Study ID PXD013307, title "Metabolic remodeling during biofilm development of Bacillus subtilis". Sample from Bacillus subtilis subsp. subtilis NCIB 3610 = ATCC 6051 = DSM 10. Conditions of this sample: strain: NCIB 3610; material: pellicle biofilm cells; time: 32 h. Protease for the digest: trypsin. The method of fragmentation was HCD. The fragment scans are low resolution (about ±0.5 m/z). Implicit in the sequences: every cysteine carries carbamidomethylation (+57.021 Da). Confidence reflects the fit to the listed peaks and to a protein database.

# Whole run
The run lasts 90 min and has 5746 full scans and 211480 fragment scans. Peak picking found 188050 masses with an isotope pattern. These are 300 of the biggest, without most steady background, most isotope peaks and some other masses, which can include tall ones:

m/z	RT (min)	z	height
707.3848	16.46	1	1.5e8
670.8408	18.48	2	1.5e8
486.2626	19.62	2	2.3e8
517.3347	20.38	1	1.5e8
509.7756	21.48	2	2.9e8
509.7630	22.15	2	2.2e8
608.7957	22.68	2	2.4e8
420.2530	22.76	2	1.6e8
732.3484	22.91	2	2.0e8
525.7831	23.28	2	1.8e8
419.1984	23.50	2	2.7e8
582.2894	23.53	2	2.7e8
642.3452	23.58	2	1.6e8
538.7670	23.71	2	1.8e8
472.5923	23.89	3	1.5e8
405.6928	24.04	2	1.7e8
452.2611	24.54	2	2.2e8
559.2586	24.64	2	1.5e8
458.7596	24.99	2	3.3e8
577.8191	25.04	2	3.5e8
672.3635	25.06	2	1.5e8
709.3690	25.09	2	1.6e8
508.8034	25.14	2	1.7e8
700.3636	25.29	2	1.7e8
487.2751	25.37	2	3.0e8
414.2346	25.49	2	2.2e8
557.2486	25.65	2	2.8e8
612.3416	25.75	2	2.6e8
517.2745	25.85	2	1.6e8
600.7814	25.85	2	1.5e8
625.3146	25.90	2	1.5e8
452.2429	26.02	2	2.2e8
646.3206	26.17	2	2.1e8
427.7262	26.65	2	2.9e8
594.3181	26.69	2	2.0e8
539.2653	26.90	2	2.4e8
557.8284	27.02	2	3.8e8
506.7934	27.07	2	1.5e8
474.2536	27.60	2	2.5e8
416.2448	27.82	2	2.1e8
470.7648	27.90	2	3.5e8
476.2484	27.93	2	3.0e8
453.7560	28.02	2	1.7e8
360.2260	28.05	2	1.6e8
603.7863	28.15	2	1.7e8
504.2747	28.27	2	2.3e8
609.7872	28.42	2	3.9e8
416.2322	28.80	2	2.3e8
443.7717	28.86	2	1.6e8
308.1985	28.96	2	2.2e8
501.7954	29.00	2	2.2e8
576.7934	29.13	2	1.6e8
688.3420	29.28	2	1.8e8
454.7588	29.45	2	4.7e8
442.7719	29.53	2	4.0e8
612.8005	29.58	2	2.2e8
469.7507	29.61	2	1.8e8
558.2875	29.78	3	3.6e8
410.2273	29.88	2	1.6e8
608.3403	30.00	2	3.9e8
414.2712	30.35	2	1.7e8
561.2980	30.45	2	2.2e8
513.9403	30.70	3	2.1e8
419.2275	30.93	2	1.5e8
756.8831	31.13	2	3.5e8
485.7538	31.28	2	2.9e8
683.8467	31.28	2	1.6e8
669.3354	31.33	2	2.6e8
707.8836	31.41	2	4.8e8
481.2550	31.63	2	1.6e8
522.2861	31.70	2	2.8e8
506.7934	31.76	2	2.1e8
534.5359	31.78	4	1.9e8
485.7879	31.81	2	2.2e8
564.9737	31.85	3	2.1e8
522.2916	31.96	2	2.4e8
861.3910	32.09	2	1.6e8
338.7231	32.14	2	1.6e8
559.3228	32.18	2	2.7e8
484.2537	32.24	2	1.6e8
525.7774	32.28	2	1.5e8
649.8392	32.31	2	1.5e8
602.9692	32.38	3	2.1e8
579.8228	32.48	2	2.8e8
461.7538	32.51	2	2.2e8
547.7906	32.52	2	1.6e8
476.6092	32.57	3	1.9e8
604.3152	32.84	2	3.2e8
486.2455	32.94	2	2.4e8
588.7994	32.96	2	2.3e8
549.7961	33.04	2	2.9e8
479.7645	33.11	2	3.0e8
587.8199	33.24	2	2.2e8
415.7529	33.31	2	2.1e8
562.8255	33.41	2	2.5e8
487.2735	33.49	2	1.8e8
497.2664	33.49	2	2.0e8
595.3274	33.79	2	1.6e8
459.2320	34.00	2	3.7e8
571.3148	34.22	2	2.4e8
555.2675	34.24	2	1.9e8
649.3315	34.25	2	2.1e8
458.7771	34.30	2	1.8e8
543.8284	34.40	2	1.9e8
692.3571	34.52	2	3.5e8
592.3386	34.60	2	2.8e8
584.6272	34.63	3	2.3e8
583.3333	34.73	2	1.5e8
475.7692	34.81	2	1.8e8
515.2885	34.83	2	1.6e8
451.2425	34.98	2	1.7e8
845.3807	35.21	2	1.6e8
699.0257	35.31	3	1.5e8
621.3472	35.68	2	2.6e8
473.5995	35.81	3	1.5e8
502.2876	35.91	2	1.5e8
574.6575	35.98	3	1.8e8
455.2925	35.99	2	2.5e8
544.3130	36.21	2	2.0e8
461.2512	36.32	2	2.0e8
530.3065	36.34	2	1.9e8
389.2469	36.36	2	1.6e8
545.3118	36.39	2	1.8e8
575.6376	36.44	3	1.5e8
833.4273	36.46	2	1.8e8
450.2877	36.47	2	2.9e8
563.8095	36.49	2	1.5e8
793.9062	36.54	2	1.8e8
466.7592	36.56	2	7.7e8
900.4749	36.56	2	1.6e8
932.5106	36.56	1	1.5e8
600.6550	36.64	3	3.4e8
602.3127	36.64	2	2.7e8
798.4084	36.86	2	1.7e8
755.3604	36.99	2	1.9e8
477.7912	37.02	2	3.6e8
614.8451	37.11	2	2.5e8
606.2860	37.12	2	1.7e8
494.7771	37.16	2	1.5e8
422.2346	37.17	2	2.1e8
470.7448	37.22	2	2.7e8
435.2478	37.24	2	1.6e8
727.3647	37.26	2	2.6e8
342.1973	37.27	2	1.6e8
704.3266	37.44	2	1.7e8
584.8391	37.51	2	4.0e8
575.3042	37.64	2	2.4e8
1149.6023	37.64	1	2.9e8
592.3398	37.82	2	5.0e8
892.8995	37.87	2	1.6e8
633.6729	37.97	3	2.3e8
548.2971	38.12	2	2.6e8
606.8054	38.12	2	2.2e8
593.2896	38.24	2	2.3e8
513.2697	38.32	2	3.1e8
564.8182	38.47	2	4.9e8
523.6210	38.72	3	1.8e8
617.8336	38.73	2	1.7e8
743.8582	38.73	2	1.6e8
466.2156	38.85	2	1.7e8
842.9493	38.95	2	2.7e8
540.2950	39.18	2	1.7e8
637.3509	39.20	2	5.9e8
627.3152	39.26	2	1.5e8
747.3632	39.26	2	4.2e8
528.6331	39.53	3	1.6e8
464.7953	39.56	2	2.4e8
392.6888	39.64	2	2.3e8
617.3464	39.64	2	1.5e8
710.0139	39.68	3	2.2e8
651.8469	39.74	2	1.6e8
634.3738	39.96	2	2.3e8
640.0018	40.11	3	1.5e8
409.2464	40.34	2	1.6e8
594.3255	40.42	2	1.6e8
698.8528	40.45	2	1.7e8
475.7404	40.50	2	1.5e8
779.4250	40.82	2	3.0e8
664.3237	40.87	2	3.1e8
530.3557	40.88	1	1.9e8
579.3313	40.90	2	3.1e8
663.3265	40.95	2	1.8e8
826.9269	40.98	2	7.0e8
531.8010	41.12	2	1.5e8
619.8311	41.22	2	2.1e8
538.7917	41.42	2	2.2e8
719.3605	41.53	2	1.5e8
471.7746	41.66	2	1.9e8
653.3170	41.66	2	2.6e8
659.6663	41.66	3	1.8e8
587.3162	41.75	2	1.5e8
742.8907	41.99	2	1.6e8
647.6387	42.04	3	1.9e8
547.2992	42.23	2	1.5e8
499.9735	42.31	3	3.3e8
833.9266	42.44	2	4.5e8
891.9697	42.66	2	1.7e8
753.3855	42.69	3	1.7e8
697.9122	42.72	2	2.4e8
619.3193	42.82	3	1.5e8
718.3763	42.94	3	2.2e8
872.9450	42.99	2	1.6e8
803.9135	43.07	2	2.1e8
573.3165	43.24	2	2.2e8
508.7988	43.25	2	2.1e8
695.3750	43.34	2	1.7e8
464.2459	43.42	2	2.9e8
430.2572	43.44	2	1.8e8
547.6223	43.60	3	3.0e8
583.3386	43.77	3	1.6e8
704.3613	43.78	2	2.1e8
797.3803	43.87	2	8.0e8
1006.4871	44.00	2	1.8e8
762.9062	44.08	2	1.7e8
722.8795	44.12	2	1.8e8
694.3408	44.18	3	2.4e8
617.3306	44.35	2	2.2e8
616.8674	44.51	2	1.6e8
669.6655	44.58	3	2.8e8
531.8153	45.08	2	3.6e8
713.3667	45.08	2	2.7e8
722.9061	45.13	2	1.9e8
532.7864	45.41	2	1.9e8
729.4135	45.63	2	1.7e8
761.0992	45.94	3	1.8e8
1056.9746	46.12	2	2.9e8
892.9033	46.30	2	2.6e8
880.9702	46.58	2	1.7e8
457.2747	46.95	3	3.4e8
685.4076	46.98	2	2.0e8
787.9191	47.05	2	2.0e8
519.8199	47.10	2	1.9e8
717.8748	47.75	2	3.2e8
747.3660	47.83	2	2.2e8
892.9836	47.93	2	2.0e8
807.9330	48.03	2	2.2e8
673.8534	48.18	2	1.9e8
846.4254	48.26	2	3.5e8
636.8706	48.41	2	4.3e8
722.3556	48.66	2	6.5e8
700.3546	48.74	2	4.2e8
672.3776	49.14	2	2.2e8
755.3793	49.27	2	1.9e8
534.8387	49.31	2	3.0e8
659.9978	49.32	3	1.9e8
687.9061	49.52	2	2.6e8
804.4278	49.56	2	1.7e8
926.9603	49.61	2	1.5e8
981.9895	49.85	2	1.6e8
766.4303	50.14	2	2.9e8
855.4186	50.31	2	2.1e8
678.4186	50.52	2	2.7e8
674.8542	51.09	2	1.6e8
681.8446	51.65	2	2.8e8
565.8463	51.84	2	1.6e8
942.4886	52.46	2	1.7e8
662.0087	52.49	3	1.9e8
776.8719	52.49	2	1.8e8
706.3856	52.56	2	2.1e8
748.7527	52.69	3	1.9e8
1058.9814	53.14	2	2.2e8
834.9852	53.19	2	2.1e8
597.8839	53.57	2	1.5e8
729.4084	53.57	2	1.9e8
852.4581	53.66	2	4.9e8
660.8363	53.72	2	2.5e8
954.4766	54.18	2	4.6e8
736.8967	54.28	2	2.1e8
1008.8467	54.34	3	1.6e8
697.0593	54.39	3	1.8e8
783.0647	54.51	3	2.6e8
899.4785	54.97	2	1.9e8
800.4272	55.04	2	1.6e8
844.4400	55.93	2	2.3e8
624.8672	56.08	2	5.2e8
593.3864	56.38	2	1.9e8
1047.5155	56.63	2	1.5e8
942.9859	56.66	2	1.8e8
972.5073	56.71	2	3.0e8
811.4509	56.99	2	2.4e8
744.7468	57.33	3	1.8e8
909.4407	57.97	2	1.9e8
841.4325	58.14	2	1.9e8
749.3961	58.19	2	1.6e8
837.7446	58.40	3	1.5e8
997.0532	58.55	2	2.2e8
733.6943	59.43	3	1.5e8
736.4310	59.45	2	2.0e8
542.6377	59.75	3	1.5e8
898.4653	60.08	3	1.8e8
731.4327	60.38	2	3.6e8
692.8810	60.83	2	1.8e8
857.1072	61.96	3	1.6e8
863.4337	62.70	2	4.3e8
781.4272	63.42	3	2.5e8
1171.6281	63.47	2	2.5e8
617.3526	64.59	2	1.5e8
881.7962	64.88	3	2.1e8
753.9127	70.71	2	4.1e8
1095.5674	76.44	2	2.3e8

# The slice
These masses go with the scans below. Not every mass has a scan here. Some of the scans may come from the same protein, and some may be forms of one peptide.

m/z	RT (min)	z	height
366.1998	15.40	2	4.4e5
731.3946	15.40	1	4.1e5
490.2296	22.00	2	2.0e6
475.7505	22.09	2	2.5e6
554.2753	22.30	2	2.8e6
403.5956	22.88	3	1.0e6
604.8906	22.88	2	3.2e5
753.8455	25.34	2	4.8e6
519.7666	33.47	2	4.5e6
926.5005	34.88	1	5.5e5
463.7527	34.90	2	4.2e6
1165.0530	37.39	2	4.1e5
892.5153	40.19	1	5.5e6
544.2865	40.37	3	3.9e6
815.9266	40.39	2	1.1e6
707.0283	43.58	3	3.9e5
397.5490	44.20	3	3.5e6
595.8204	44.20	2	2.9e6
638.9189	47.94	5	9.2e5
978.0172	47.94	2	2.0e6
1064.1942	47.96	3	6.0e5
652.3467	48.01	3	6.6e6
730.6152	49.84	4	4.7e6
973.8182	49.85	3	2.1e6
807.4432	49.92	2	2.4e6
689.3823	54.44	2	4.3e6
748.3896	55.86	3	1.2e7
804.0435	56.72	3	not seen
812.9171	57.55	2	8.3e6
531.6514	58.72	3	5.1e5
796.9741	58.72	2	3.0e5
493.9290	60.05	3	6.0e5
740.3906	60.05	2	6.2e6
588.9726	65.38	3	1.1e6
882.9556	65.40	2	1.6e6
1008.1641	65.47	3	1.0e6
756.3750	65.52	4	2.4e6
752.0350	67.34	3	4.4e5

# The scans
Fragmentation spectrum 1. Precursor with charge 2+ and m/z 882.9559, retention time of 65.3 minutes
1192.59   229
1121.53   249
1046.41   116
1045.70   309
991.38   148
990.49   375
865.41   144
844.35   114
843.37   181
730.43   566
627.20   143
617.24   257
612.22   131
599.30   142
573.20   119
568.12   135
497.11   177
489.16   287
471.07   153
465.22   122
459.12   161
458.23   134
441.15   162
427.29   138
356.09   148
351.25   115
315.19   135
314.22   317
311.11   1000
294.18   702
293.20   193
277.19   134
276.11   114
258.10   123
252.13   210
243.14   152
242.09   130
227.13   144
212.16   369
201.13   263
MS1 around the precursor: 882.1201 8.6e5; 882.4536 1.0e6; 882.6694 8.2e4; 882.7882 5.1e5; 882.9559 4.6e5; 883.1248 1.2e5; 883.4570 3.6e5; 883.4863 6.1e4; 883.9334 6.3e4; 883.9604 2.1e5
Best hit: NPVFDAMFILQNVEK
Match confidence: 99%
Competing matches: none found
Ions assigned:
m/z 311.11: b3
m/z 294.18: b3-NH3
m/z 730.43: y6
m/z 990.49: y8
m/z 212.16: b2
m/z 489.16: y4
m/z 617.24: y5
m/z 1121.53: y9
m/z 1192.59: y10
m/z 293.20: b3-H2O
m/z 843.37: y7
m/z 441.15: b4-NH3
m/z 991.38: y8 iso1
m/z 627.20: b6-NH3
m/z 599.30: y5-H2O
m/z 458.23: b4
m/z 258.10: y2-H2O
m/z 573.20: b5
m/z 844.35: y7 iso1
m/z 276.11: y2

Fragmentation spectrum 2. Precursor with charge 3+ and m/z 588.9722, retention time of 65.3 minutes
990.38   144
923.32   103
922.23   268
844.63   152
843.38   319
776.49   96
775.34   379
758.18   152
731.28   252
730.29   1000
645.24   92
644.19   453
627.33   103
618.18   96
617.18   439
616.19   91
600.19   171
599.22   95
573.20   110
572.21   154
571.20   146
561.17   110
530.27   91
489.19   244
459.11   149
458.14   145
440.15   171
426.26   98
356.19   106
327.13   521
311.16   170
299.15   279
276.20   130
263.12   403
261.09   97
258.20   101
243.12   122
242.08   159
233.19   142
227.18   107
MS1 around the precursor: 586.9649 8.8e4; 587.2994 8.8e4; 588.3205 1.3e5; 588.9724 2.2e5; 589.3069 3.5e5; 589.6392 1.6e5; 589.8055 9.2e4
The same neutral mass as scan 1, at another charge and at about the same time. The peaks in common include that scan's b3, b4, y2, y4, y5, y6, y7 and y8.
Best hit: NPVFDAMFILQNVEK
Match confidence: 99%
Competing matches: none found
Ions assigned:
m/z 730.29: y6
m/z 644.19: b6
m/z 617.18: y5
m/z 775.34: b7
m/z 843.38: y7
m/z 922.23: b8
m/z 731.28: y6 iso1
m/z 489.19: y4
m/z 440.15: b4-H2O
m/z 600.19: y5-NH3
m/z 311.16: b3
m/z 458.14: b4
m/z 990.38: y8
m/z 276.20: y2
m/z 561.17: y9^2+
m/z 923.32: b8 iso1
m/z 618.18: y5 iso1
m/z 776.49: b7 iso1
m/z 599.22: y5-H2O
m/z 645.24: b6 iso1
m/z 616.19: a6

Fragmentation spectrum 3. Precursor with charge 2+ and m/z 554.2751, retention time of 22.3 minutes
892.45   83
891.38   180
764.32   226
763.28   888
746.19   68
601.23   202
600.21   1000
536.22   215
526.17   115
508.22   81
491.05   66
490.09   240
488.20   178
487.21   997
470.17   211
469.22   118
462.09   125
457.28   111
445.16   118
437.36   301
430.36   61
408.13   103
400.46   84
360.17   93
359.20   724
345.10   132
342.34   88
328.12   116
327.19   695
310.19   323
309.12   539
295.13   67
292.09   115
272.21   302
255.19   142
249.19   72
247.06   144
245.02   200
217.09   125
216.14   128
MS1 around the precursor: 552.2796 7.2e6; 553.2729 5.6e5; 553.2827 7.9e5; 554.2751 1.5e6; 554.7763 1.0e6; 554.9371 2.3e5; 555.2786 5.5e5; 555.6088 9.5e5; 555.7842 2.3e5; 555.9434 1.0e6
Best hit: ESQYLQSPR
Match confidence: 99%
Competing matches: none found
Ions assigned:
m/z 600.21: y5
m/z 487.21: y4
m/z 763.28: y6
m/z 359.20: y3
m/z 327.19: b3-H2O
m/z 272.21: y2
m/z 490.09: b4-H2O or y8^2+
m/z 764.32: y6 iso1
m/z 470.17: y4-NH3
m/z 601.23: y5 iso1
m/z 891.38: y7
m/z 488.20: y4 iso1
m/z 255.19: y2-NH3
m/z 345.10: b3
m/z 469.22: y4-H2O
m/z 360.17: y3 iso1
m/z 892.45: y7 iso1
m/z 508.22: b4
m/z 746.19: y6-NH3

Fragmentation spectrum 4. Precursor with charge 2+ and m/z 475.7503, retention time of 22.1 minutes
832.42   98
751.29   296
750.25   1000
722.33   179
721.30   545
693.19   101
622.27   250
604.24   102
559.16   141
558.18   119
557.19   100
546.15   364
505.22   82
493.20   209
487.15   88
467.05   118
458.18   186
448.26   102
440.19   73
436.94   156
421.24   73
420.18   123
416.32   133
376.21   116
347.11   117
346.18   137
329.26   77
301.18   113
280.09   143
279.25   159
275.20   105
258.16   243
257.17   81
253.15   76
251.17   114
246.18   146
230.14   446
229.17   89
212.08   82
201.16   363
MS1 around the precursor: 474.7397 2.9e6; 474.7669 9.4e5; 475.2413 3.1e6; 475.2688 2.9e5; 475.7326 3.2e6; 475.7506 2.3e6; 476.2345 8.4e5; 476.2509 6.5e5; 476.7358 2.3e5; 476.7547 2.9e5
Best hit: TQVEFAQK
Match confidence: 99%
Competing matches: none found
Ions assigned:
m/z 721.30: y6
m/z 230.14: b2
m/z 622.27: y5
m/z 493.20: y4
m/z 458.18: b4
m/z 722.33: y6 iso1
m/z 346.18: y3
m/z 301.18: a3
m/z 275.20: y2
m/z 604.24: y5-H2O
m/z 832.42: y7-NH3
m/z 212.08: b2-H2O
m/z 257.17: y2-H2O
m/z 440.19: b4-H2O

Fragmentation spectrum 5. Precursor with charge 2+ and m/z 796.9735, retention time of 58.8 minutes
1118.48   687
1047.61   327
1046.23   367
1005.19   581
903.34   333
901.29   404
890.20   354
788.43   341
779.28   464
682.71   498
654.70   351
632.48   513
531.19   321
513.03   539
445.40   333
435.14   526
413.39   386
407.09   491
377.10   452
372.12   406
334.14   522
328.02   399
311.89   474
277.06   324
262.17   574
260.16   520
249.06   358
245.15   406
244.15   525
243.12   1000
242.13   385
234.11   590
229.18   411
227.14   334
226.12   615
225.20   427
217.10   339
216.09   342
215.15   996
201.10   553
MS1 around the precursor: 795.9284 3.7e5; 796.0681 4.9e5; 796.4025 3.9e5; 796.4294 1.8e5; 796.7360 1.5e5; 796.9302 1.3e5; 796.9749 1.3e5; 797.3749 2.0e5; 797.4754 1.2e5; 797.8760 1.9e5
Best hit: IQSHLLTILENALK
Match confidence: 90%
Competing matches: none found
Ions assigned:
m/z 260.16: y2
m/z 901.29: y8
m/z 242.13: b2
m/z 445.40: y4

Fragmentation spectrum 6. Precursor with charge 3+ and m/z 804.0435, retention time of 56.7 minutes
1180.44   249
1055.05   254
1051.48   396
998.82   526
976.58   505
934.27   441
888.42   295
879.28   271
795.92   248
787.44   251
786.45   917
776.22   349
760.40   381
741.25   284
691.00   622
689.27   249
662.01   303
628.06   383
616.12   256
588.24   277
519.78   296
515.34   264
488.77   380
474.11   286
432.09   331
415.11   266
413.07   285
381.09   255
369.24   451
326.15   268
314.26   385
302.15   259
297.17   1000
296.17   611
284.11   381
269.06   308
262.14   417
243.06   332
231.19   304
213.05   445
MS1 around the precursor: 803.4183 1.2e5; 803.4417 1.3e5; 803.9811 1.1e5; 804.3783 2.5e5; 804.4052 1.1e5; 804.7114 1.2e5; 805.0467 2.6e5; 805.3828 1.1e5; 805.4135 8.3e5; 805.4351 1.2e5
Best hit: ETALEAFEHQDYPFEELVDK
Match confidence: 99%
Competing matches: none found
Ions assigned:
m/z 998.82: y16^2+
m/z 976.58: y8
m/z 934.27: y15^2+
m/z 262.14: y2
m/z 628.06: y10^2+
m/z 284.11: b3-H2O
m/z 760.40: y12^2+
m/z 488.77: y8^2+
m/z 231.19: b2
m/z 474.11: y4
m/z 879.28: y7
m/z 415.11: b4
m/z 302.15: b3
m/z 1055.05: y17^2+

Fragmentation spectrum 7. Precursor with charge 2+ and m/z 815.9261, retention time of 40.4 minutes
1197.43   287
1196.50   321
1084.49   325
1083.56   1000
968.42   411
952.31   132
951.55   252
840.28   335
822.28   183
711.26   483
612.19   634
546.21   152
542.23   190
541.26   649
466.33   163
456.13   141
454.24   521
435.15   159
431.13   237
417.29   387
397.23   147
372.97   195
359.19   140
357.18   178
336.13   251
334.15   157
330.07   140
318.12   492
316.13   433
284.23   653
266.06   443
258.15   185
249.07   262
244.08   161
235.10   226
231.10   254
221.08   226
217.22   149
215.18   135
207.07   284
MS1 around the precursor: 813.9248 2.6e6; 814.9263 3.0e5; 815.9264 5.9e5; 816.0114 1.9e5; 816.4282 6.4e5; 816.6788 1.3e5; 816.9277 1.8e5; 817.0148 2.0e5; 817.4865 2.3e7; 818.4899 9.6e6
Best hit: VSFTLDQEVASGLHK
Match confidence: 99%
Competing matches: none found
Ions assigned:
m/z 1083.56: y10
m/z 284.23: y2
m/z 541.26: y5
m/z 612.19: y6
m/z 454.24: y4
m/z 711.26: y7
m/z 266.06: y2-H2O
m/z 316.13: b3-H2O
m/z 968.42: y9
m/z 840.28: y8
m/z 1084.49: y10 iso1
m/z 1196.50: y11
m/z 1197.43: y11 iso1
m/z 542.23: y5 iso1
m/z 822.28: y8-H2O
m/z 435.15: b4
m/z 334.15: b3
m/z 397.23: y3

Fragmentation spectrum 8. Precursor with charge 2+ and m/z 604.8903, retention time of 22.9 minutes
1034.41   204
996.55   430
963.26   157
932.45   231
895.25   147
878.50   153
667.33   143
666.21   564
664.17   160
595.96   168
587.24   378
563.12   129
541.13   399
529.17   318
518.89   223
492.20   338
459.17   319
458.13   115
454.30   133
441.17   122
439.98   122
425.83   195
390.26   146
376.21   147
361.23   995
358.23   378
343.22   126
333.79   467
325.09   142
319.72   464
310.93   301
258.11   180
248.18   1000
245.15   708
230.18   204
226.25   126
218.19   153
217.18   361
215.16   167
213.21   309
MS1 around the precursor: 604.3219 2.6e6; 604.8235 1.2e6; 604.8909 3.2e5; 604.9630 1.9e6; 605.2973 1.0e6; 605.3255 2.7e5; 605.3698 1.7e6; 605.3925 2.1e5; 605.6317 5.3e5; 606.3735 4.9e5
Best hit: KGPKPTVAVLAK
Match confidence: 90%
Competing matches: none found
Ions assigned:
m/z 541.13: y11^2+
m/z 595.96: p-H2O^2+
m/z 878.50: b9
m/z 390.26: b8^2+
m/z 439.98: b9^2+

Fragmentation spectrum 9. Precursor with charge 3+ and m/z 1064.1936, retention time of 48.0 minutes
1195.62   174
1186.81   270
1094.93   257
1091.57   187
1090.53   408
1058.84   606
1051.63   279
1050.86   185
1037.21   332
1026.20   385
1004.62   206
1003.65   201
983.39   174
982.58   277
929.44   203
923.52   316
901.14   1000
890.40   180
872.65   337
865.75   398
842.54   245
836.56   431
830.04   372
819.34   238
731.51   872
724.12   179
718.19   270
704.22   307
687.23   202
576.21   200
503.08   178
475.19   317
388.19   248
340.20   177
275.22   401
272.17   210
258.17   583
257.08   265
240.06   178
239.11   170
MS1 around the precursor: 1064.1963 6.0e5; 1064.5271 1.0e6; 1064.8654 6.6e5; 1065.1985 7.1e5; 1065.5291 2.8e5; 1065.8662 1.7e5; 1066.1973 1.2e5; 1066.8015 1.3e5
Best hit: DRLFWTQTFEHPLEYHSLADQTSLQK
Match confidence: 99%
Competing matches: none found
Ions assigned:
m/z 901.14: b14^2+
m/z 731.51: b11^2+
m/z 836.56: b13^2+
m/z 1090.53: y10
m/z 275.22: y2
m/z 865.75: y15^2+
m/z 1026.20: y25^3+
m/z 830.04: b20^3+
m/z 872.65: b21^3+
m/z 475.19: y4
m/z 704.22: y6
m/z 982.58: b15^2+
m/z 1186.81: y20^2+ or b19^2+
m/z 718.19: b5
m/z 257.08: y2-H2O
m/z 1094.93: b17^2+
m/z 388.19: y3
m/z 819.34: y7 or b6
m/z 272.17: b2
m/z 929.44: b7-H2O
m/z 1003.65: y9
m/z 576.21: y5
m/z 1091.57: y10 iso1
m/z 1050.86: b16^2+
m/z 890.40: y8
m/z 1195.62: b9

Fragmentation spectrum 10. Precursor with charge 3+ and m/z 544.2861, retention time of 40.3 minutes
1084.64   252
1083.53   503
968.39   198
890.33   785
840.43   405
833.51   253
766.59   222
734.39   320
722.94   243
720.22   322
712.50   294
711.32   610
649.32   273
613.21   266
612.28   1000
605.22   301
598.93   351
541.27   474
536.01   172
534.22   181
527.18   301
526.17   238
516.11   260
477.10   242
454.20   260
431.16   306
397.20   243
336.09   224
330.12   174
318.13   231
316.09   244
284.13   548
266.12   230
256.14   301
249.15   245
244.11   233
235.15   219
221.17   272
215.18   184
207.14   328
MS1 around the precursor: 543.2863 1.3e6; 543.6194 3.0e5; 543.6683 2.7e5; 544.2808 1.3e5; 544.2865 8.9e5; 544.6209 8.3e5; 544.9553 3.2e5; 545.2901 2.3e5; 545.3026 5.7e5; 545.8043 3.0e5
Same neutral mass as scan 7, at another charge and at about the same time. The peaks in common include scan 7's y3, y4, y5, y6, y7, y8, y9 and y10.
Best hit: VSFTLDQEVASGLHK
Match confidence: 99%
Competing matches: none found
Ions assigned:
m/z 612.28: y6
m/z 711.32: y7
m/z 284.13: y2
m/z 1083.53: y10
m/z 541.27: y5
m/z 840.43: y8
m/z 598.93: y11^2+
m/z 712.50: y7 iso1
m/z 649.32: y12^2+
m/z 613.21: y6 iso1
m/z 454.20: y4
m/z 1084.64: y10 iso1
m/z 316.09: b3-H2O
m/z 397.20: y3
m/z 722.94: y13^2+
m/z 266.12: y2-H2O
m/z 766.59: y14^2+
m/z 968.39: y9

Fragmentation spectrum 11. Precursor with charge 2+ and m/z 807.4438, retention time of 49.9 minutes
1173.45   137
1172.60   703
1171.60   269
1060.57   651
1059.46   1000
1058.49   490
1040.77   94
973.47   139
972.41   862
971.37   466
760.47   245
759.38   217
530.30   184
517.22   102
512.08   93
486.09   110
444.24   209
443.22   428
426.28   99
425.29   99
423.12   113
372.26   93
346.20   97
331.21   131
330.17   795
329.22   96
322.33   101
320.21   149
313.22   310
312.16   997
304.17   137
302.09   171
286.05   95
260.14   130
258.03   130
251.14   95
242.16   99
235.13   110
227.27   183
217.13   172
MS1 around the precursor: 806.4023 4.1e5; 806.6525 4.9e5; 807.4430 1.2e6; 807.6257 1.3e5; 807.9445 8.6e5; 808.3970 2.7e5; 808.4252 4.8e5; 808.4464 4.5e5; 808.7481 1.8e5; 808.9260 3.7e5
Best hit: DTIILSPDLEQTIR
Match confidence: 99%
Competing matches: none found
Ions assigned:
m/z 312.16: b3-H2O
m/z 330.17: b3
m/z 1058.49: y9
m/z 971.37: y8
m/z 443.22: b4
m/z 1171.60: y10
m/z 759.38: y6
m/z 217.13: b2
m/z 302.09: a3
m/z 517.22: y4
m/z 425.29: b4-H2O
m/z 372.26: y3-NH3

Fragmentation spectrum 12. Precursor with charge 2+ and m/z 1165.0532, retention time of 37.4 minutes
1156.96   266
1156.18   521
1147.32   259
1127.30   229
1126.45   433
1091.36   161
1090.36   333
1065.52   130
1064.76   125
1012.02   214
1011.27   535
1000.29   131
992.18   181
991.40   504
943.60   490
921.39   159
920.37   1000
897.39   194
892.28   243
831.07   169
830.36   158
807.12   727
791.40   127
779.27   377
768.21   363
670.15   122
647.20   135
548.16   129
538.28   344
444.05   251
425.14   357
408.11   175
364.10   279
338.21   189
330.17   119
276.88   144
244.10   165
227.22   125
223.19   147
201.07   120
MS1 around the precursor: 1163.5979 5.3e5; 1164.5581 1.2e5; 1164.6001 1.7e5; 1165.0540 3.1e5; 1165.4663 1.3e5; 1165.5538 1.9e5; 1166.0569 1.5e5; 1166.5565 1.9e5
Best hit: AEENPEHIAVIDNETEISYR
Match confidence: 99%
Competing matches: none found
Ions assigned:
m/z 920.37: b8
m/z 807.12: b7
m/z 1011.27: y8
m/z 1156.18: p-H2O^2+
m/z 991.40: b9
m/z 943.60: y16^2+
m/z 1126.45: y9
m/z 779.27: a7
m/z 768.21: y6
m/z 425.14: y3
m/z 538.28: y4
m/z 1090.36: b10
m/z 444.05: b4
m/z 892.28: a8
m/z 1127.30: y9 iso1
m/z 897.39: y7
m/z 338.21: y2
m/z 408.11: y3-NH3
m/z 1091.36: b10 iso1
m/z 921.39: b8 iso1
m/z 830.36: y14^2+
m/z 1000.29: y17^2+
m/z 670.15: b6
m/z 201.07: b2
m/z 330.17: b3

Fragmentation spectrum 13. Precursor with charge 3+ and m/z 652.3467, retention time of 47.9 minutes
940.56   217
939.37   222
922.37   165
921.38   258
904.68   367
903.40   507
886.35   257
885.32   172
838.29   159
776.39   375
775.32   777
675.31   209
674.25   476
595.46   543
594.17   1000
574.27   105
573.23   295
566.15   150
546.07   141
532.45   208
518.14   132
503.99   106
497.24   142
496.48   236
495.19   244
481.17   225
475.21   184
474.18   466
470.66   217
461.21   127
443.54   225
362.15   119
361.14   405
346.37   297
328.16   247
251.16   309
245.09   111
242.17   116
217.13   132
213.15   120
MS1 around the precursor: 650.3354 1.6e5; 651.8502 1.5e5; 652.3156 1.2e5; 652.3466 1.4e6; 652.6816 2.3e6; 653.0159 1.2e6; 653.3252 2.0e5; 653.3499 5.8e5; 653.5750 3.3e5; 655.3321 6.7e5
Best hit: IHDEVPFTLQTTVLGER
Match confidence: 99%
Competing matches: none found
Ions assigned:
m/z 594.17: b5
m/z 775.32: y7
m/z 903.40: y8
m/z 674.25: y6
m/z 474.18: y4
m/z 361.14: y3
m/z 776.39: y7 iso1
m/z 251.16: b2
m/z 346.37: b6^2+
m/z 573.23: y5
m/z 921.38: y16^2+ or b8-H2O
m/z 886.35: y8-NH3
m/z 495.19: b4
m/z 939.37: b8
m/z 470.66: b8^2+
m/z 675.31: y6 iso1
m/z 475.21: y4 iso1
m/z 838.29: b7
m/z 461.21: b8-H2O^2+
m/z 362.15: y3 iso1
m/z 574.27: y5 iso1

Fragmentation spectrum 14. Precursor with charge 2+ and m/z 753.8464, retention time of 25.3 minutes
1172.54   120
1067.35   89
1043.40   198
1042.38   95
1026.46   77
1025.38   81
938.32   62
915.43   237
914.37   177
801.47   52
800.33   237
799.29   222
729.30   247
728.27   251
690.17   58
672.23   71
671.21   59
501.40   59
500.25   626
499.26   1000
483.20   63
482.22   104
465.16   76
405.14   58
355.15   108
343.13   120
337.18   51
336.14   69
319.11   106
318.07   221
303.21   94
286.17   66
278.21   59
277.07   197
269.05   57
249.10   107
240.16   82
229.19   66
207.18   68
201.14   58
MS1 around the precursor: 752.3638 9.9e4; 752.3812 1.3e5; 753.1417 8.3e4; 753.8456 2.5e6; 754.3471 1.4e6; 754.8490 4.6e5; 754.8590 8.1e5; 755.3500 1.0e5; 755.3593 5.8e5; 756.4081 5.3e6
Best hit: TSFEQDAGGDPVQR
Match confidence: 99%
Competing matches: none found
Ions assigned:
m/z 499.26: y4
m/z 728.27: y7
m/z 799.29: y8
m/z 318.07: b3-H2O
m/z 914.37: y9
m/z 482.22: y4-NH3
m/z 1042.38: y10
m/z 303.21: y2
m/z 1025.38: y10-NH3
m/z 465.16: b4
m/z 336.14: b3
m/z 286.17: y2-NH3
m/z 671.21: y6
m/z 690.17: b6-H2O

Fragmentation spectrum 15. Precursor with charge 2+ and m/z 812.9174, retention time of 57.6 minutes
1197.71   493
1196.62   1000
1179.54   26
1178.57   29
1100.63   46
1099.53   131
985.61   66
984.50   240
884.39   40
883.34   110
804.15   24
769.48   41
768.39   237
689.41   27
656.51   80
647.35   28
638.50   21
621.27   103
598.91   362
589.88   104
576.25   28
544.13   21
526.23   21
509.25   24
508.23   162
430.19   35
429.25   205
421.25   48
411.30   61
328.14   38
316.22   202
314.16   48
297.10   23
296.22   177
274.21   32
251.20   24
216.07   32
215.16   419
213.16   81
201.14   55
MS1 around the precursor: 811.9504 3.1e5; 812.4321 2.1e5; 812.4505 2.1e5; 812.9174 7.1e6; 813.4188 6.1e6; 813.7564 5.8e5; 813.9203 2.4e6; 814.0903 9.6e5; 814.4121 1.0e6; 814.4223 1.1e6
Best hit: ITVDPDTDFLSFVR
Match confidence: 99%
Competing matches: none found
Ions assigned:
m/z 1196.62: y10
m/z 1197.71: y10 iso1
m/z 215.16: b2
m/z 598.91: y10^2+
m/z 984.50: y8
m/z 768.39: y6
m/z 429.25: b4
m/z 296.22: b3-H2O
m/z 508.23: y4 or b5-H2O
m/z 1099.53: y9
m/z 883.34: y7
m/z 589.88: y10-H2O^2+
m/z 621.27: y5
m/z 656.51: y11^2+
m/z 985.61: y8 iso1
m/z 411.30: b4-H2O
m/z 314.16: b3
m/z 421.25: y3
m/z 1100.63: y9 iso1
m/z 769.48: y6 iso1
m/z 884.39: y7 iso1
m/z 430.19: b4 iso1
m/z 274.21: y2
m/z 1178.57: y10-H2O
m/z 647.35: y11-H2O^2+
m/z 526.23: b5

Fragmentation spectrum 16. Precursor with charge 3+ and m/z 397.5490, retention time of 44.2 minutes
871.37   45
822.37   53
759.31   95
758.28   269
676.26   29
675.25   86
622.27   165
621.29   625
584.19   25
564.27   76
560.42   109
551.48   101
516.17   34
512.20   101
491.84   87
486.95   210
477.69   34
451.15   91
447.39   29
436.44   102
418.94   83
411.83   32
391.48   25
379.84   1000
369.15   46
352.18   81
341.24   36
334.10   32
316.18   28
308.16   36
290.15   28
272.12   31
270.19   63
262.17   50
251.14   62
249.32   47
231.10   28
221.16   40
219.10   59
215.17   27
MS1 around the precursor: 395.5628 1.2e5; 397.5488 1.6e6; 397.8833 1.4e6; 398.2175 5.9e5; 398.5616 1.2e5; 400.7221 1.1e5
Best hit: AFTLHGLFER
Match confidence: 99%
Competing matches: none found
Ions assigned:
m/z 379.84: y6^2+
m/z 621.29: y5
m/z 758.28: y6
m/z 486.95: y8^2+
m/z 622.27: y5 iso1
m/z 560.42: y9^2+
m/z 436.44: y7^2+
m/z 551.48: y9-H2O^2+
m/z 759.31: y6 iso1
m/z 451.15: y3
m/z 564.27: y4
m/z 219.10: b2
m/z 871.37: y7

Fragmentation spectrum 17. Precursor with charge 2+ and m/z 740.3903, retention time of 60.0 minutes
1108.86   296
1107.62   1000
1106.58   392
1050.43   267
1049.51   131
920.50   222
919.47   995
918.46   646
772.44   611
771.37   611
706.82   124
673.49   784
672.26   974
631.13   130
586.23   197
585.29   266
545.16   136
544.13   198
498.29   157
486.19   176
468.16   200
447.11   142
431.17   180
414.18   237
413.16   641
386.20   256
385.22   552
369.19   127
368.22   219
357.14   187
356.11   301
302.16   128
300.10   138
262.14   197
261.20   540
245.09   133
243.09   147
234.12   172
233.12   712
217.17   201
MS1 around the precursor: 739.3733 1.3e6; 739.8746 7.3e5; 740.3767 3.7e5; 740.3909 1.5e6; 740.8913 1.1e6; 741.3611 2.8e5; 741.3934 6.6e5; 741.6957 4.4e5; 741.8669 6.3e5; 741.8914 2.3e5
Best hit: EMLGMFVSSLPIR
Match confidence: 99%
Competing matches: none found
Ions assigned:
m/z 672.26: y6
m/z 233.12: a2
m/z 918.46: y8
m/z 413.16: b4-H2O
m/z 771.37: y7
m/z 385.22: y3
m/z 261.20: b2
m/z 1106.58: y10
m/z 356.11: b3-H2O
m/z 585.29: y5
m/z 414.18: b4-H2O iso1
m/z 368.22: y3-NH3
m/z 544.13: b5-H2O
m/z 431.17: b4
m/z 498.29: y4
m/z 243.09: b2-H2O
m/z 1049.51: y9

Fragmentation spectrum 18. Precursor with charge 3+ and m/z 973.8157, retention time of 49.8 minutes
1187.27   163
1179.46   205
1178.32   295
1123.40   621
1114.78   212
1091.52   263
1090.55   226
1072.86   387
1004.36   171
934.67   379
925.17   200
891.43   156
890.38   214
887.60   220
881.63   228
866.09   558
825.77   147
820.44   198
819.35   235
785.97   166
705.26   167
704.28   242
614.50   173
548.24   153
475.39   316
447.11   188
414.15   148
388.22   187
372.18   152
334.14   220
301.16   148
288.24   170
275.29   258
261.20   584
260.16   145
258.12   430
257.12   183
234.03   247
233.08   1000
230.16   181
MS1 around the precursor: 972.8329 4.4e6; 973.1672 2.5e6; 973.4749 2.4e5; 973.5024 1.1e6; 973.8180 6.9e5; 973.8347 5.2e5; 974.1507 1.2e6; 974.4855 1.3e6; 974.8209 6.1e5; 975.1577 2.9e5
Relative to scan 9, the neutral mass is about 271.13 Da lighter. The peaks in common include that scan's y2, y3, y4, y6, y8 and y10. Moved by the same mass: that scan's b5 to 447.11 (b3 here).
Best hit: LFWTQTFEHPLEYHSLADQTSLQK
Match confidence: 99%
Competing matches: none found
Ions assigned:
m/z 233.08: a2
m/z 261.20: b2
m/z 258.12: y2-NH3
m/z 475.39: y4
m/z 275.29: y2
m/z 704.28: y6
m/z 819.35: y7
m/z 1090.55: y10
m/z 890.38: y8
m/z 925.17: y16-H2O^2+ or b23^3+
m/z 447.11: b3
m/z 388.22: y3
m/z 257.12: y2-H2O
m/z 614.50: y11^2+
m/z 891.43: y8 iso1
m/z 548.24: b4

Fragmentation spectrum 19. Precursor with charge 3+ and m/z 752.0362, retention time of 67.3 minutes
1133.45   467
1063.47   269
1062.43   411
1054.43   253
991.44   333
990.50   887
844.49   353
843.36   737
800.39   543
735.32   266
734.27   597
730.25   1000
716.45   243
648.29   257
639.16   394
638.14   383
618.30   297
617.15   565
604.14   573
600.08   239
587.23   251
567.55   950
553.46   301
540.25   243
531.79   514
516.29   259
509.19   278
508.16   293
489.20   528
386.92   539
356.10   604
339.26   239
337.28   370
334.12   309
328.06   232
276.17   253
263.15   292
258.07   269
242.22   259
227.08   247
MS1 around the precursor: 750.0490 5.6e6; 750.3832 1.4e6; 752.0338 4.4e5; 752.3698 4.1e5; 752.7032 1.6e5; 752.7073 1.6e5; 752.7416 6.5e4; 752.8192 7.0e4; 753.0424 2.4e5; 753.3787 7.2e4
Compared with scan 1, this peptide measures about 489.19 Da heavier. The peaks in common include that scan's y2, y4, y5, y6, y7 and y8. Shifted by that mass: scan 1's b3 to 800.39 (b7 here), b5 to 1062.43 (b9 here).
Best hit: DMSRNPVFDAMFILQNVEK
Match confidence: 99%
Competing matches: none found
Ions assigned:
m/z 730.25: y6
m/z 567.55: b10^2+
m/z 990.50: y8
m/z 843.36: y7
m/z 604.14: b5
m/z 617.15: y5
m/z 800.39: b7
m/z 489.20: y4
m/z 531.79: b9^2+
m/z 1133.45: b10
m/z 1062.43: b9
m/z 844.49: y7 iso1
m/z 991.44: y8 iso1
m/z 334.12: b3
m/z 618.30: y5 iso1
m/z 258.07: y2-H2O
m/z 1063.47: b9 iso1
m/z 276.17: y2
m/z 1054.43: b18^2+
m/z 587.23: b5-NH3

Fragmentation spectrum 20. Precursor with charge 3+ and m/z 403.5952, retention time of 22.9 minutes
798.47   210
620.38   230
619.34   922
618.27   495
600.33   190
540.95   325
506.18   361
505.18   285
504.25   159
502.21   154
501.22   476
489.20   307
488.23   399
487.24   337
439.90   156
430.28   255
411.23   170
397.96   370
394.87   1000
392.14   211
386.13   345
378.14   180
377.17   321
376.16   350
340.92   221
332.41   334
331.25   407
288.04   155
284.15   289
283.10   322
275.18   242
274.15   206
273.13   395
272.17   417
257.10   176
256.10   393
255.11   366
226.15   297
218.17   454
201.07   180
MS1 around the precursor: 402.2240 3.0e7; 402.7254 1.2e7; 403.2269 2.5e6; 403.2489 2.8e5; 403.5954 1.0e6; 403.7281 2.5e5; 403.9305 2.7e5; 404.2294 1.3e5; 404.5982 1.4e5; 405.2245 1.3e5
Best hit: KGPKPTVAVLAK
Match confidence: 99%
Competing matches: none found
Ions assigned:
m/z 501.22: y5
m/z 218.17: y2
m/z 331.25: y3
m/z 397.96: p-H2O^3+
m/z 255.11: a3 or b5^2+
m/z 540.95: y11^2+
m/z 283.10: b3
m/z 430.28: y4
m/z 798.47: y8
m/z 600.33: y6
m/z 201.07: y2-NH3
m/z 411.23: b4
m/z 439.90: b9^2+
m/z 502.21: y5 iso1

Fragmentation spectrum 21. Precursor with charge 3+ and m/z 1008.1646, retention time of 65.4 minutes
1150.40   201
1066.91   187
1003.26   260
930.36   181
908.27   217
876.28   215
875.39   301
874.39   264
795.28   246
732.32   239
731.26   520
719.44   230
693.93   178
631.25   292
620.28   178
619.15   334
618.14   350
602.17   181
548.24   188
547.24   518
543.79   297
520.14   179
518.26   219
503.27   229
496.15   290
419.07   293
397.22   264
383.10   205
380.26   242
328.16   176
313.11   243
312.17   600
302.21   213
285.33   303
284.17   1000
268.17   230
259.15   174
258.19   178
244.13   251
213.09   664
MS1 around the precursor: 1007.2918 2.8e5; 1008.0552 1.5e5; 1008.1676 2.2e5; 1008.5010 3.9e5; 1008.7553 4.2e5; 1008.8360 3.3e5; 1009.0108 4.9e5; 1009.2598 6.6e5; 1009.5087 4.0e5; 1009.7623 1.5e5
Against scan 6, this peptide measures about 612.36 Da heavier. Recurring here: that scan's b3. Moved by the same mass, divided by the ion's charge: scan 6's y2 to 874.39 (y7 here), y8^2+ to 795.28 (y13^2+ here).
Best hit: ETALEAFEHQDYPFEELVDKLELTR
Match confidence: 90%
Competing matches: none found
Ions assigned:
m/z 284.17: b3-H2O
m/z 213.09: b2-H2O
m/z 543.79: y9^2+
m/z 631.25: y5
m/z 397.22: b4-H2O
m/z 874.39: y7
m/z 795.28: y13^2+
m/z 380.26: y6^2+
m/z 518.26: y4
m/z 302.21: b3

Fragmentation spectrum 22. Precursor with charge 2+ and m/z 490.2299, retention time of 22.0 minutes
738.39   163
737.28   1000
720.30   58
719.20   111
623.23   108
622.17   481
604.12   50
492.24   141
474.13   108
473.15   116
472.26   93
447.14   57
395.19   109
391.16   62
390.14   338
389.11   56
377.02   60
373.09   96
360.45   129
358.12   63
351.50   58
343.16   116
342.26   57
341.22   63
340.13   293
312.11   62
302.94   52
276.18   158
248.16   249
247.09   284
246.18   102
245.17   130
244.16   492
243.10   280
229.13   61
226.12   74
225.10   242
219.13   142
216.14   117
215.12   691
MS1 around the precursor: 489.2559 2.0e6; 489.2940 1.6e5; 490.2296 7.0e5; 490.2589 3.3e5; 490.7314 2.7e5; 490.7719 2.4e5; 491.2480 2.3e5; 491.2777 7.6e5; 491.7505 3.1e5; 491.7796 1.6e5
Best hit: ELDMTNTR
Match confidence: 99%
Competing matches: none found
Ions assigned:
m/z 737.28: y6
m/z 215.12: a2
m/z 622.17: y5
m/z 390.14: y3
m/z 340.13: b3-H2O
m/z 243.10: b2
m/z 225.10: b2-H2O
m/z 738.39: y6 iso1
m/z 276.18: y2
m/z 623.23: y5 iso1
m/z 373.09: y3-NH3
m/z 358.12: b3
m/z 391.16: y3 iso1

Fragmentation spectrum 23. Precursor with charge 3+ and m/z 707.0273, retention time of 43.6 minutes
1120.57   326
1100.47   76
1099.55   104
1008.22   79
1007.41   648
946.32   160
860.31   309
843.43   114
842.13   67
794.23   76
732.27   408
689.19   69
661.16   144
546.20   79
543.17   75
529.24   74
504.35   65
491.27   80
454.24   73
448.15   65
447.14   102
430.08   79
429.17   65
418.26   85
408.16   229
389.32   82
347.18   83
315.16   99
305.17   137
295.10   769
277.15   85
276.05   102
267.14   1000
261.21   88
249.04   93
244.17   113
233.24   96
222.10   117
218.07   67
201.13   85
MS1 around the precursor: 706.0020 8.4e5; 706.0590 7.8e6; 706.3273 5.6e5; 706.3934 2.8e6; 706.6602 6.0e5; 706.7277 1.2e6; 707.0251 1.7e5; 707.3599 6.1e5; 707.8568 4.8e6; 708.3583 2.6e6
Best hit: KDPLPDQPEPSYLSYIEK
Match confidence: 90%
Competing matches: none found
Ions assigned:
m/z 732.27: b13-H2O^2+ or b13-NH3^2+
m/z 244.17: b2
m/z 1099.55: y9
m/z 276.05: y2
m/z 389.32: y3
m/z 1100.47: y9 iso1
m/z 794.23: b7
m/z 454.24: b4

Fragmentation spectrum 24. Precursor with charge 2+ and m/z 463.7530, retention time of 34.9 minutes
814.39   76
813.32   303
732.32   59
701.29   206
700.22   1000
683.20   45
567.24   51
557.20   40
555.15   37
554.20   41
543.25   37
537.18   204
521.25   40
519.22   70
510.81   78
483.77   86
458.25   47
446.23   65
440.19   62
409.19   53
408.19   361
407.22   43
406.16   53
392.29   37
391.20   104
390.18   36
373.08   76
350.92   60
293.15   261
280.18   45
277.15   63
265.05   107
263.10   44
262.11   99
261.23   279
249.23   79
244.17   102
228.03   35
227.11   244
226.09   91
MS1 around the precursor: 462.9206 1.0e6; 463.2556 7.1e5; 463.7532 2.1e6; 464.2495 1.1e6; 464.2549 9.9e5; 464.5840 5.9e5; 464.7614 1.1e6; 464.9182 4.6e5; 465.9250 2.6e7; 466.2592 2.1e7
Best hit: LLYEFNK
Match confidence: 99%
Competing matches: none found
Ions assigned:
m/z 700.22: y5
m/z 408.19: y3
m/z 813.32: y6
m/z 261.23: y2
m/z 227.11: b2
m/z 701.29: y5 iso1
m/z 537.18: y4
m/z 391.20: y3-NH3
m/z 814.39: y6 iso1
m/z 409.19: y3 iso1
m/z 683.20: y5-NH3
m/z 392.29: y3-NH3 iso1

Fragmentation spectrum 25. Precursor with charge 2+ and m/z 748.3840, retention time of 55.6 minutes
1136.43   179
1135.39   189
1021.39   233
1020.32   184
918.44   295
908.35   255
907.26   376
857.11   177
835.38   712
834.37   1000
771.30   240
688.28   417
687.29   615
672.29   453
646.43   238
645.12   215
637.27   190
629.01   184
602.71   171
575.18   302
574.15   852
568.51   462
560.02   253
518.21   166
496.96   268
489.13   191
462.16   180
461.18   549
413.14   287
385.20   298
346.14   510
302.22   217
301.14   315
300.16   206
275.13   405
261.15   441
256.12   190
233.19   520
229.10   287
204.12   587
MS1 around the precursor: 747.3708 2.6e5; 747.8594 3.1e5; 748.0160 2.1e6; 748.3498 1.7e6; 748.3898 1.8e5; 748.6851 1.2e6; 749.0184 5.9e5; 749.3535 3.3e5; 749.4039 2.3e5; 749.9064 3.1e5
Relative to scan 17, the neutral mass is about 15.99 Da heavier. Recurring here: scan 17's b2, y3, y6, y7 and y8.
Best hit: EMLGM(+15.99)FVSSLPIR
Match confidence: 80%
Competing matches: EM(+15.99)LGMFVSSLPIR (prob. 10%)
Same sequence; the site is what is uncertain.
Ions assigned, taking the likeliest candidate:
m/z 346.14: a3
m/z 672.29: y6
m/z 261.15: b2
m/z 385.20: y3
m/z 918.44: y8
m/z 413.14: b4-H2O
m/z 560.02: b5-H2O
m/z 771.30: y7

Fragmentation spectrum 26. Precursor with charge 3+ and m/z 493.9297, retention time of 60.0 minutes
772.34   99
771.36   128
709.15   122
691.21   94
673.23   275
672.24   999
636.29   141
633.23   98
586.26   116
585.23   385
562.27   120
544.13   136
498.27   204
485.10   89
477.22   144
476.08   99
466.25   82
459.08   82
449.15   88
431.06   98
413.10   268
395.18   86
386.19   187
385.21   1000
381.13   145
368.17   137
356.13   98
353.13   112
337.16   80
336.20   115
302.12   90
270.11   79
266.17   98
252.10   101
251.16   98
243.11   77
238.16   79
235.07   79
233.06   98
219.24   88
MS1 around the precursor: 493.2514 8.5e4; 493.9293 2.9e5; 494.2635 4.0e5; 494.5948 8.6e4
Same neutral mass as scan 17, at another charge and at about the same time. Shared peaks include that scan's b4, y3, y4, y5, y6 and y7.
Best hit: EMLGMFVSSLPIR
Match confidence: 99%
Competing matches: none found
Ions assigned:
m/z 385.21: y3
m/z 672.24: y6
m/z 585.23: y5
m/z 673.23: y6 iso1
m/z 413.10: b4-H2O
m/z 498.27: y4
m/z 368.17: y3-NH3
m/z 544.13: b5-H2O
m/z 771.36: y7
m/z 709.15: b6
m/z 562.27: b5
m/z 586.26: y5 iso1
m/z 233.06: a2
m/z 356.13: b3-H2O
m/z 431.06: b4
m/z 270.11: y2-H2O
m/z 243.11: b2-H2O

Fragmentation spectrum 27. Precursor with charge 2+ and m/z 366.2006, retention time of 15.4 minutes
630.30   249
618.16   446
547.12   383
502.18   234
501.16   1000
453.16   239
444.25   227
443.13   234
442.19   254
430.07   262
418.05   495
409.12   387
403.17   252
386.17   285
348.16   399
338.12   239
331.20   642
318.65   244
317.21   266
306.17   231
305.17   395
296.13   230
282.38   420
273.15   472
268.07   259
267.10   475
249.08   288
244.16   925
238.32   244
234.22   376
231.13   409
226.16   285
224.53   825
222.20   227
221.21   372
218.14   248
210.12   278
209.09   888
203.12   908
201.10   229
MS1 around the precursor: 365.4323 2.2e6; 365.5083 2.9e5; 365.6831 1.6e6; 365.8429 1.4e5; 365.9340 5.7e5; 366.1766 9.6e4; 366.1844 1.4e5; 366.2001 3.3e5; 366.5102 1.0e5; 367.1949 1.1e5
Best hit: TEAVSPK
Match confidence: 99%
Competing matches: none found
Ions assigned:
m/z 501.16: y5
m/z 244.16: y2
m/z 203.12: a2
m/z 331.20: y3
m/z 231.13: b2
m/z 226.16: y2-H2O
m/z 630.30: y6
m/z 502.18: y5 iso1

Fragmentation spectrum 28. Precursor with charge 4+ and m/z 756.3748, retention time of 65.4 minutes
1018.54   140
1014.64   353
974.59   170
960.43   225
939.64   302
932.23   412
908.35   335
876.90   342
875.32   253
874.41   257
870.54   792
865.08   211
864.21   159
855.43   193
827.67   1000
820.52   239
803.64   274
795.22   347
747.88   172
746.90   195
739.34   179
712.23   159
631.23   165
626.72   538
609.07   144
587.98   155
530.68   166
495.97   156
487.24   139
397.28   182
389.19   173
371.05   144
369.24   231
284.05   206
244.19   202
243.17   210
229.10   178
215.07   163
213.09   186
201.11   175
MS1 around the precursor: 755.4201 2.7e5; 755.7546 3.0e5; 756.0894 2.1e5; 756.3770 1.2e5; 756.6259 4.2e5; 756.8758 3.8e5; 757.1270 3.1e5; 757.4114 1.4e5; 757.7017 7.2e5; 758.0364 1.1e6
Same neutral mass as scan 21, at another charge and at about the same time. Recurring here: that scan's y5, y7 and y13^2+.
Best hit: ETALEAFEHQDYPFEELVDKLELTR
Match confidence: 90%
Competing matches: none found
Ions assigned:
m/z 870.54: y21^3+
m/z 795.22: y13^2+
m/z 876.90: y14^2+
m/z 803.64: y19^3+
m/z 874.41: y7
m/z 284.05: b3-H2O
m/z 746.90: y12^2+
m/z 213.09: b2-H2O
m/z 397.28: b4-H2O
m/z 389.19: y3
m/z 530.68: y13^3+
m/z 631.23: y5

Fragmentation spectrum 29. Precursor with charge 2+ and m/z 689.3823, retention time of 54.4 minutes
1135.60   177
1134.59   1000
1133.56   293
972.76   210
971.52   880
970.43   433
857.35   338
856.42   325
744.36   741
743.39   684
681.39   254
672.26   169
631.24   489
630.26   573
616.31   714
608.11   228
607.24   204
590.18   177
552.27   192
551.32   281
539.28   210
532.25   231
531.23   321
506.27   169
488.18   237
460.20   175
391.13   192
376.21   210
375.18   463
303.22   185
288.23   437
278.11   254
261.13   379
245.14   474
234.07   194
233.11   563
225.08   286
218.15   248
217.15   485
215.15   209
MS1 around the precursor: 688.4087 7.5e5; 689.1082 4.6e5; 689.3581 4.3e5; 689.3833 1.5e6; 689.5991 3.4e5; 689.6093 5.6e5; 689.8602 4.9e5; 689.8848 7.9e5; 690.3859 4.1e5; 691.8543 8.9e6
Best hit: FPYNLLVNELR
Match confidence: 99%
Competing matches: none found
Ions assigned:
m/z 616.31: y10^2+
m/z 743.39: y6
m/z 630.26: y5
m/z 217.15: a2
m/z 245.14: b2
m/z 288.23: y2
m/z 970.43: y8
m/z 856.42: y7
m/z 531.23: y4
m/z 1133.56: y9
m/z 391.13: b3-NH3

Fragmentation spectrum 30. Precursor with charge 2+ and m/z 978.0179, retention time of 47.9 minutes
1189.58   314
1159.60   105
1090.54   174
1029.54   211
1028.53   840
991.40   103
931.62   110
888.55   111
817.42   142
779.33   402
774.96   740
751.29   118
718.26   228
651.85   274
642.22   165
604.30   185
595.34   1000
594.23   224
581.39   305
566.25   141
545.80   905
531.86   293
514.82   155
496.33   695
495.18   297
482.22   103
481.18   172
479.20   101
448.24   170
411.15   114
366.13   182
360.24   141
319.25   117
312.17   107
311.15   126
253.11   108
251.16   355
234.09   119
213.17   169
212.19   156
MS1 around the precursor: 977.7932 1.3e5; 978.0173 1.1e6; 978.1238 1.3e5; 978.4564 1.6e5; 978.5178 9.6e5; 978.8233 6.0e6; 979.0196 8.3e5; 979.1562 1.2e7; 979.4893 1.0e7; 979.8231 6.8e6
The same neutral mass as scan 13, at another charge and at about the same time. Recurring here: scan 13's b2, b4 and b5.
Best hit: IHDEVPFTLQTTVLGER
Match confidence: 90%
Competing matches: none found
Ions assigned:
m/z 251.16: b2
m/z 495.18: b4
m/z 594.23: b5
m/z 366.13: b3
m/z 566.25: a5
m/z 234.09: b2-NH3

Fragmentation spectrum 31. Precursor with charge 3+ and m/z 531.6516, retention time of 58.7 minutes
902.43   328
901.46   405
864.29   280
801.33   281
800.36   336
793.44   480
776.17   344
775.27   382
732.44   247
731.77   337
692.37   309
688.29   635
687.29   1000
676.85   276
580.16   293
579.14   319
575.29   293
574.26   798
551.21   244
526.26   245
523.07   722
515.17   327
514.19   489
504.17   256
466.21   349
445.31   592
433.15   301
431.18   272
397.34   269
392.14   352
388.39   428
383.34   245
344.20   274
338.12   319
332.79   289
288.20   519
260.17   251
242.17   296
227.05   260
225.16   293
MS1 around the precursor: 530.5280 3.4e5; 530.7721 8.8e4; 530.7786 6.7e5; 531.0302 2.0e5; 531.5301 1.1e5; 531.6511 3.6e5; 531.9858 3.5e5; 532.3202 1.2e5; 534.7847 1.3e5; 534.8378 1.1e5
Same neutral mass as scan 5, in a different charge state and at about the same time. The peaks in common include scan 5's y2, y4 and y8.
Best hit: IQSHLLTILENALK
Match confidence: 99%
Competing matches: none found
Ions assigned:
m/z 687.29: y6
m/z 574.26: y5
m/z 445.31: y4
m/z 793.44: b7
m/z 901.46: y8
m/z 466.21: b4
m/z 800.36: y7
m/z 579.14: b5
m/z 692.37: b6
m/z 242.17: b2 or y2-H2O
m/z 575.29: y5 iso1
m/z 676.85: y12^2+
m/z 344.20: y6^2+
m/z 397.34: b7^2+
m/z 260.17: y2

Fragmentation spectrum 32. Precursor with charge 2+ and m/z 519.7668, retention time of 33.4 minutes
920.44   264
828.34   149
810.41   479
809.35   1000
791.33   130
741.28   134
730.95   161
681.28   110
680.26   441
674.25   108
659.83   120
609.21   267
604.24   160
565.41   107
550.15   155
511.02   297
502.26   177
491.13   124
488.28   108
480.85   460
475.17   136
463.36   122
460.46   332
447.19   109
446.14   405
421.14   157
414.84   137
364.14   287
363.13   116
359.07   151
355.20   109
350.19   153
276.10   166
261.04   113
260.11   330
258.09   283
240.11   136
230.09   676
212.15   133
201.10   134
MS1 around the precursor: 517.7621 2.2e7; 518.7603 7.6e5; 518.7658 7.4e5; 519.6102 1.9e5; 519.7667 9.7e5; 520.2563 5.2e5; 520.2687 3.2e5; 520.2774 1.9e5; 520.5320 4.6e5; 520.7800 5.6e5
Best hit: TQEAYWLK
Match confidence: 99%
Competing matches: none found
Ions assigned:
m/z 809.35: y6
m/z 230.09: b2
m/z 810.41: y6 iso1
m/z 680.26: y5
m/z 446.14: y3
m/z 260.11: y2
m/z 609.21: y4
m/z 359.07: b3
m/z 791.33: y6-H2O
m/z 681.28: y5 iso1
m/z 447.19: y3 iso1

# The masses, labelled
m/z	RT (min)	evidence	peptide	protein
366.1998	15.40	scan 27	TEAVSPK	ppsA
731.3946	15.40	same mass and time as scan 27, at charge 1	TEAVSPK	ppsA
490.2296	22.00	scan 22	ELDMTNTR	ppsA
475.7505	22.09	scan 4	TQVEFAQK	ppsA
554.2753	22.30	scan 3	ESQYLQSPR	ppsA
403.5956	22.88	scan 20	KGPKPTVAVLAK	ppsA
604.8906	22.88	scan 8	KGPKPTVAVLAK	ppsA
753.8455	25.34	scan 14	TSFEQDAGGDPVQR	ppsA
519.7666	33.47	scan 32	TQEAYWLK	ppsA
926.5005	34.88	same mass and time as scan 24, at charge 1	LLYEFNK	ppsA
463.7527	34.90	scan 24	LLYEFNK	ppsA
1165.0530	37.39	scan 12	AEENPEHIAVIDNETEISYR	ppsA
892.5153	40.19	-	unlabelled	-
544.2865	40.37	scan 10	VSFTLDQEVASGLHK	ppsA
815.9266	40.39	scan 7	VSFTLDQEVASGLHK	ppsA
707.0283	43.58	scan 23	KDPLPDQPEPSYLSYIEK	ppsA
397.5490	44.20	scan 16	AFTLHGLFER	ppsA
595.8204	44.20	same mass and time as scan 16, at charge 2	AFTLHGLFER	ppsA
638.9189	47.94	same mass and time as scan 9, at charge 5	DRLFWTQTFEHPLEYHSLADQTSLQK	ppsA
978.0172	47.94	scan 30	IHDEVPFTLQTTVLGER	ppsA
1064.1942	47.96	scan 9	DRLFWTQTFEHPLEYHSLADQTSLQK	ppsA
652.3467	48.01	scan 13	IHDEVPFTLQTTVLGER	ppsA
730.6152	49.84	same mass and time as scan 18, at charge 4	LFWTQTFEHPLEYHSLADQTSLQK	ppsA
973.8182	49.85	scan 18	LFWTQTFEHPLEYHSLADQTSLQK	ppsA
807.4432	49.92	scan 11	DTIILSPDLEQTIR	ppsA
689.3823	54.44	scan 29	FPYNLLVNELR	ppsA
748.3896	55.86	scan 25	EMLGM(+15.99)FVSSLPIR (site uncertain)	ppsA
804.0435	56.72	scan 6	ETALEAFEHQDYPFEELVDK	ppsA
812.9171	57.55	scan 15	ITVDPDTDFLSFVR	ppsA
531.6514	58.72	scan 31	IQSHLLTILENALK	ppsA
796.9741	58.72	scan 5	IQSHLLTILENALK	ppsA
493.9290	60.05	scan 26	EMLGMFVSSLPIR	ppsA
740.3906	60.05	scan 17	EMLGMFVSSLPIR	ppsA
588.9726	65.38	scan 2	NPVFDAMFILQNVEK	ppsA
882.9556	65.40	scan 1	NPVFDAMFILQNVEK	ppsA
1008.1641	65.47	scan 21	ETALEAFEHQDYPFEELVDKLELTR	ppsA
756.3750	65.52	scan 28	ETALEAFEHQDYPFEELVDKLELTR	ppsA
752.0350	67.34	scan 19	DMSRNPVFDAMFILQNVEK	ppsA

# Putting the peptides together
- Scans 1, 2, 3, 4, 5, 6, 7, 8, 9, 10, 11, 12, 13, 14, 15, 16, 17, 18, 19, 20, 21, 22, 23, 24, 25, 26, 27, 28, 29, 30, 31 and 32: 24 peptides of Plipastatin synthase subunit A (ppsA, P39845). These scans cover residues 161-187, 191-216, 224-237, 284-310, 325-335, 410-423, 431-438, 443-466, 1107-1137, 1227-1234, 1262-1276, 1352-1395, 1489-1496, 1508-1527 and 1544-1555 of its 2561 residues.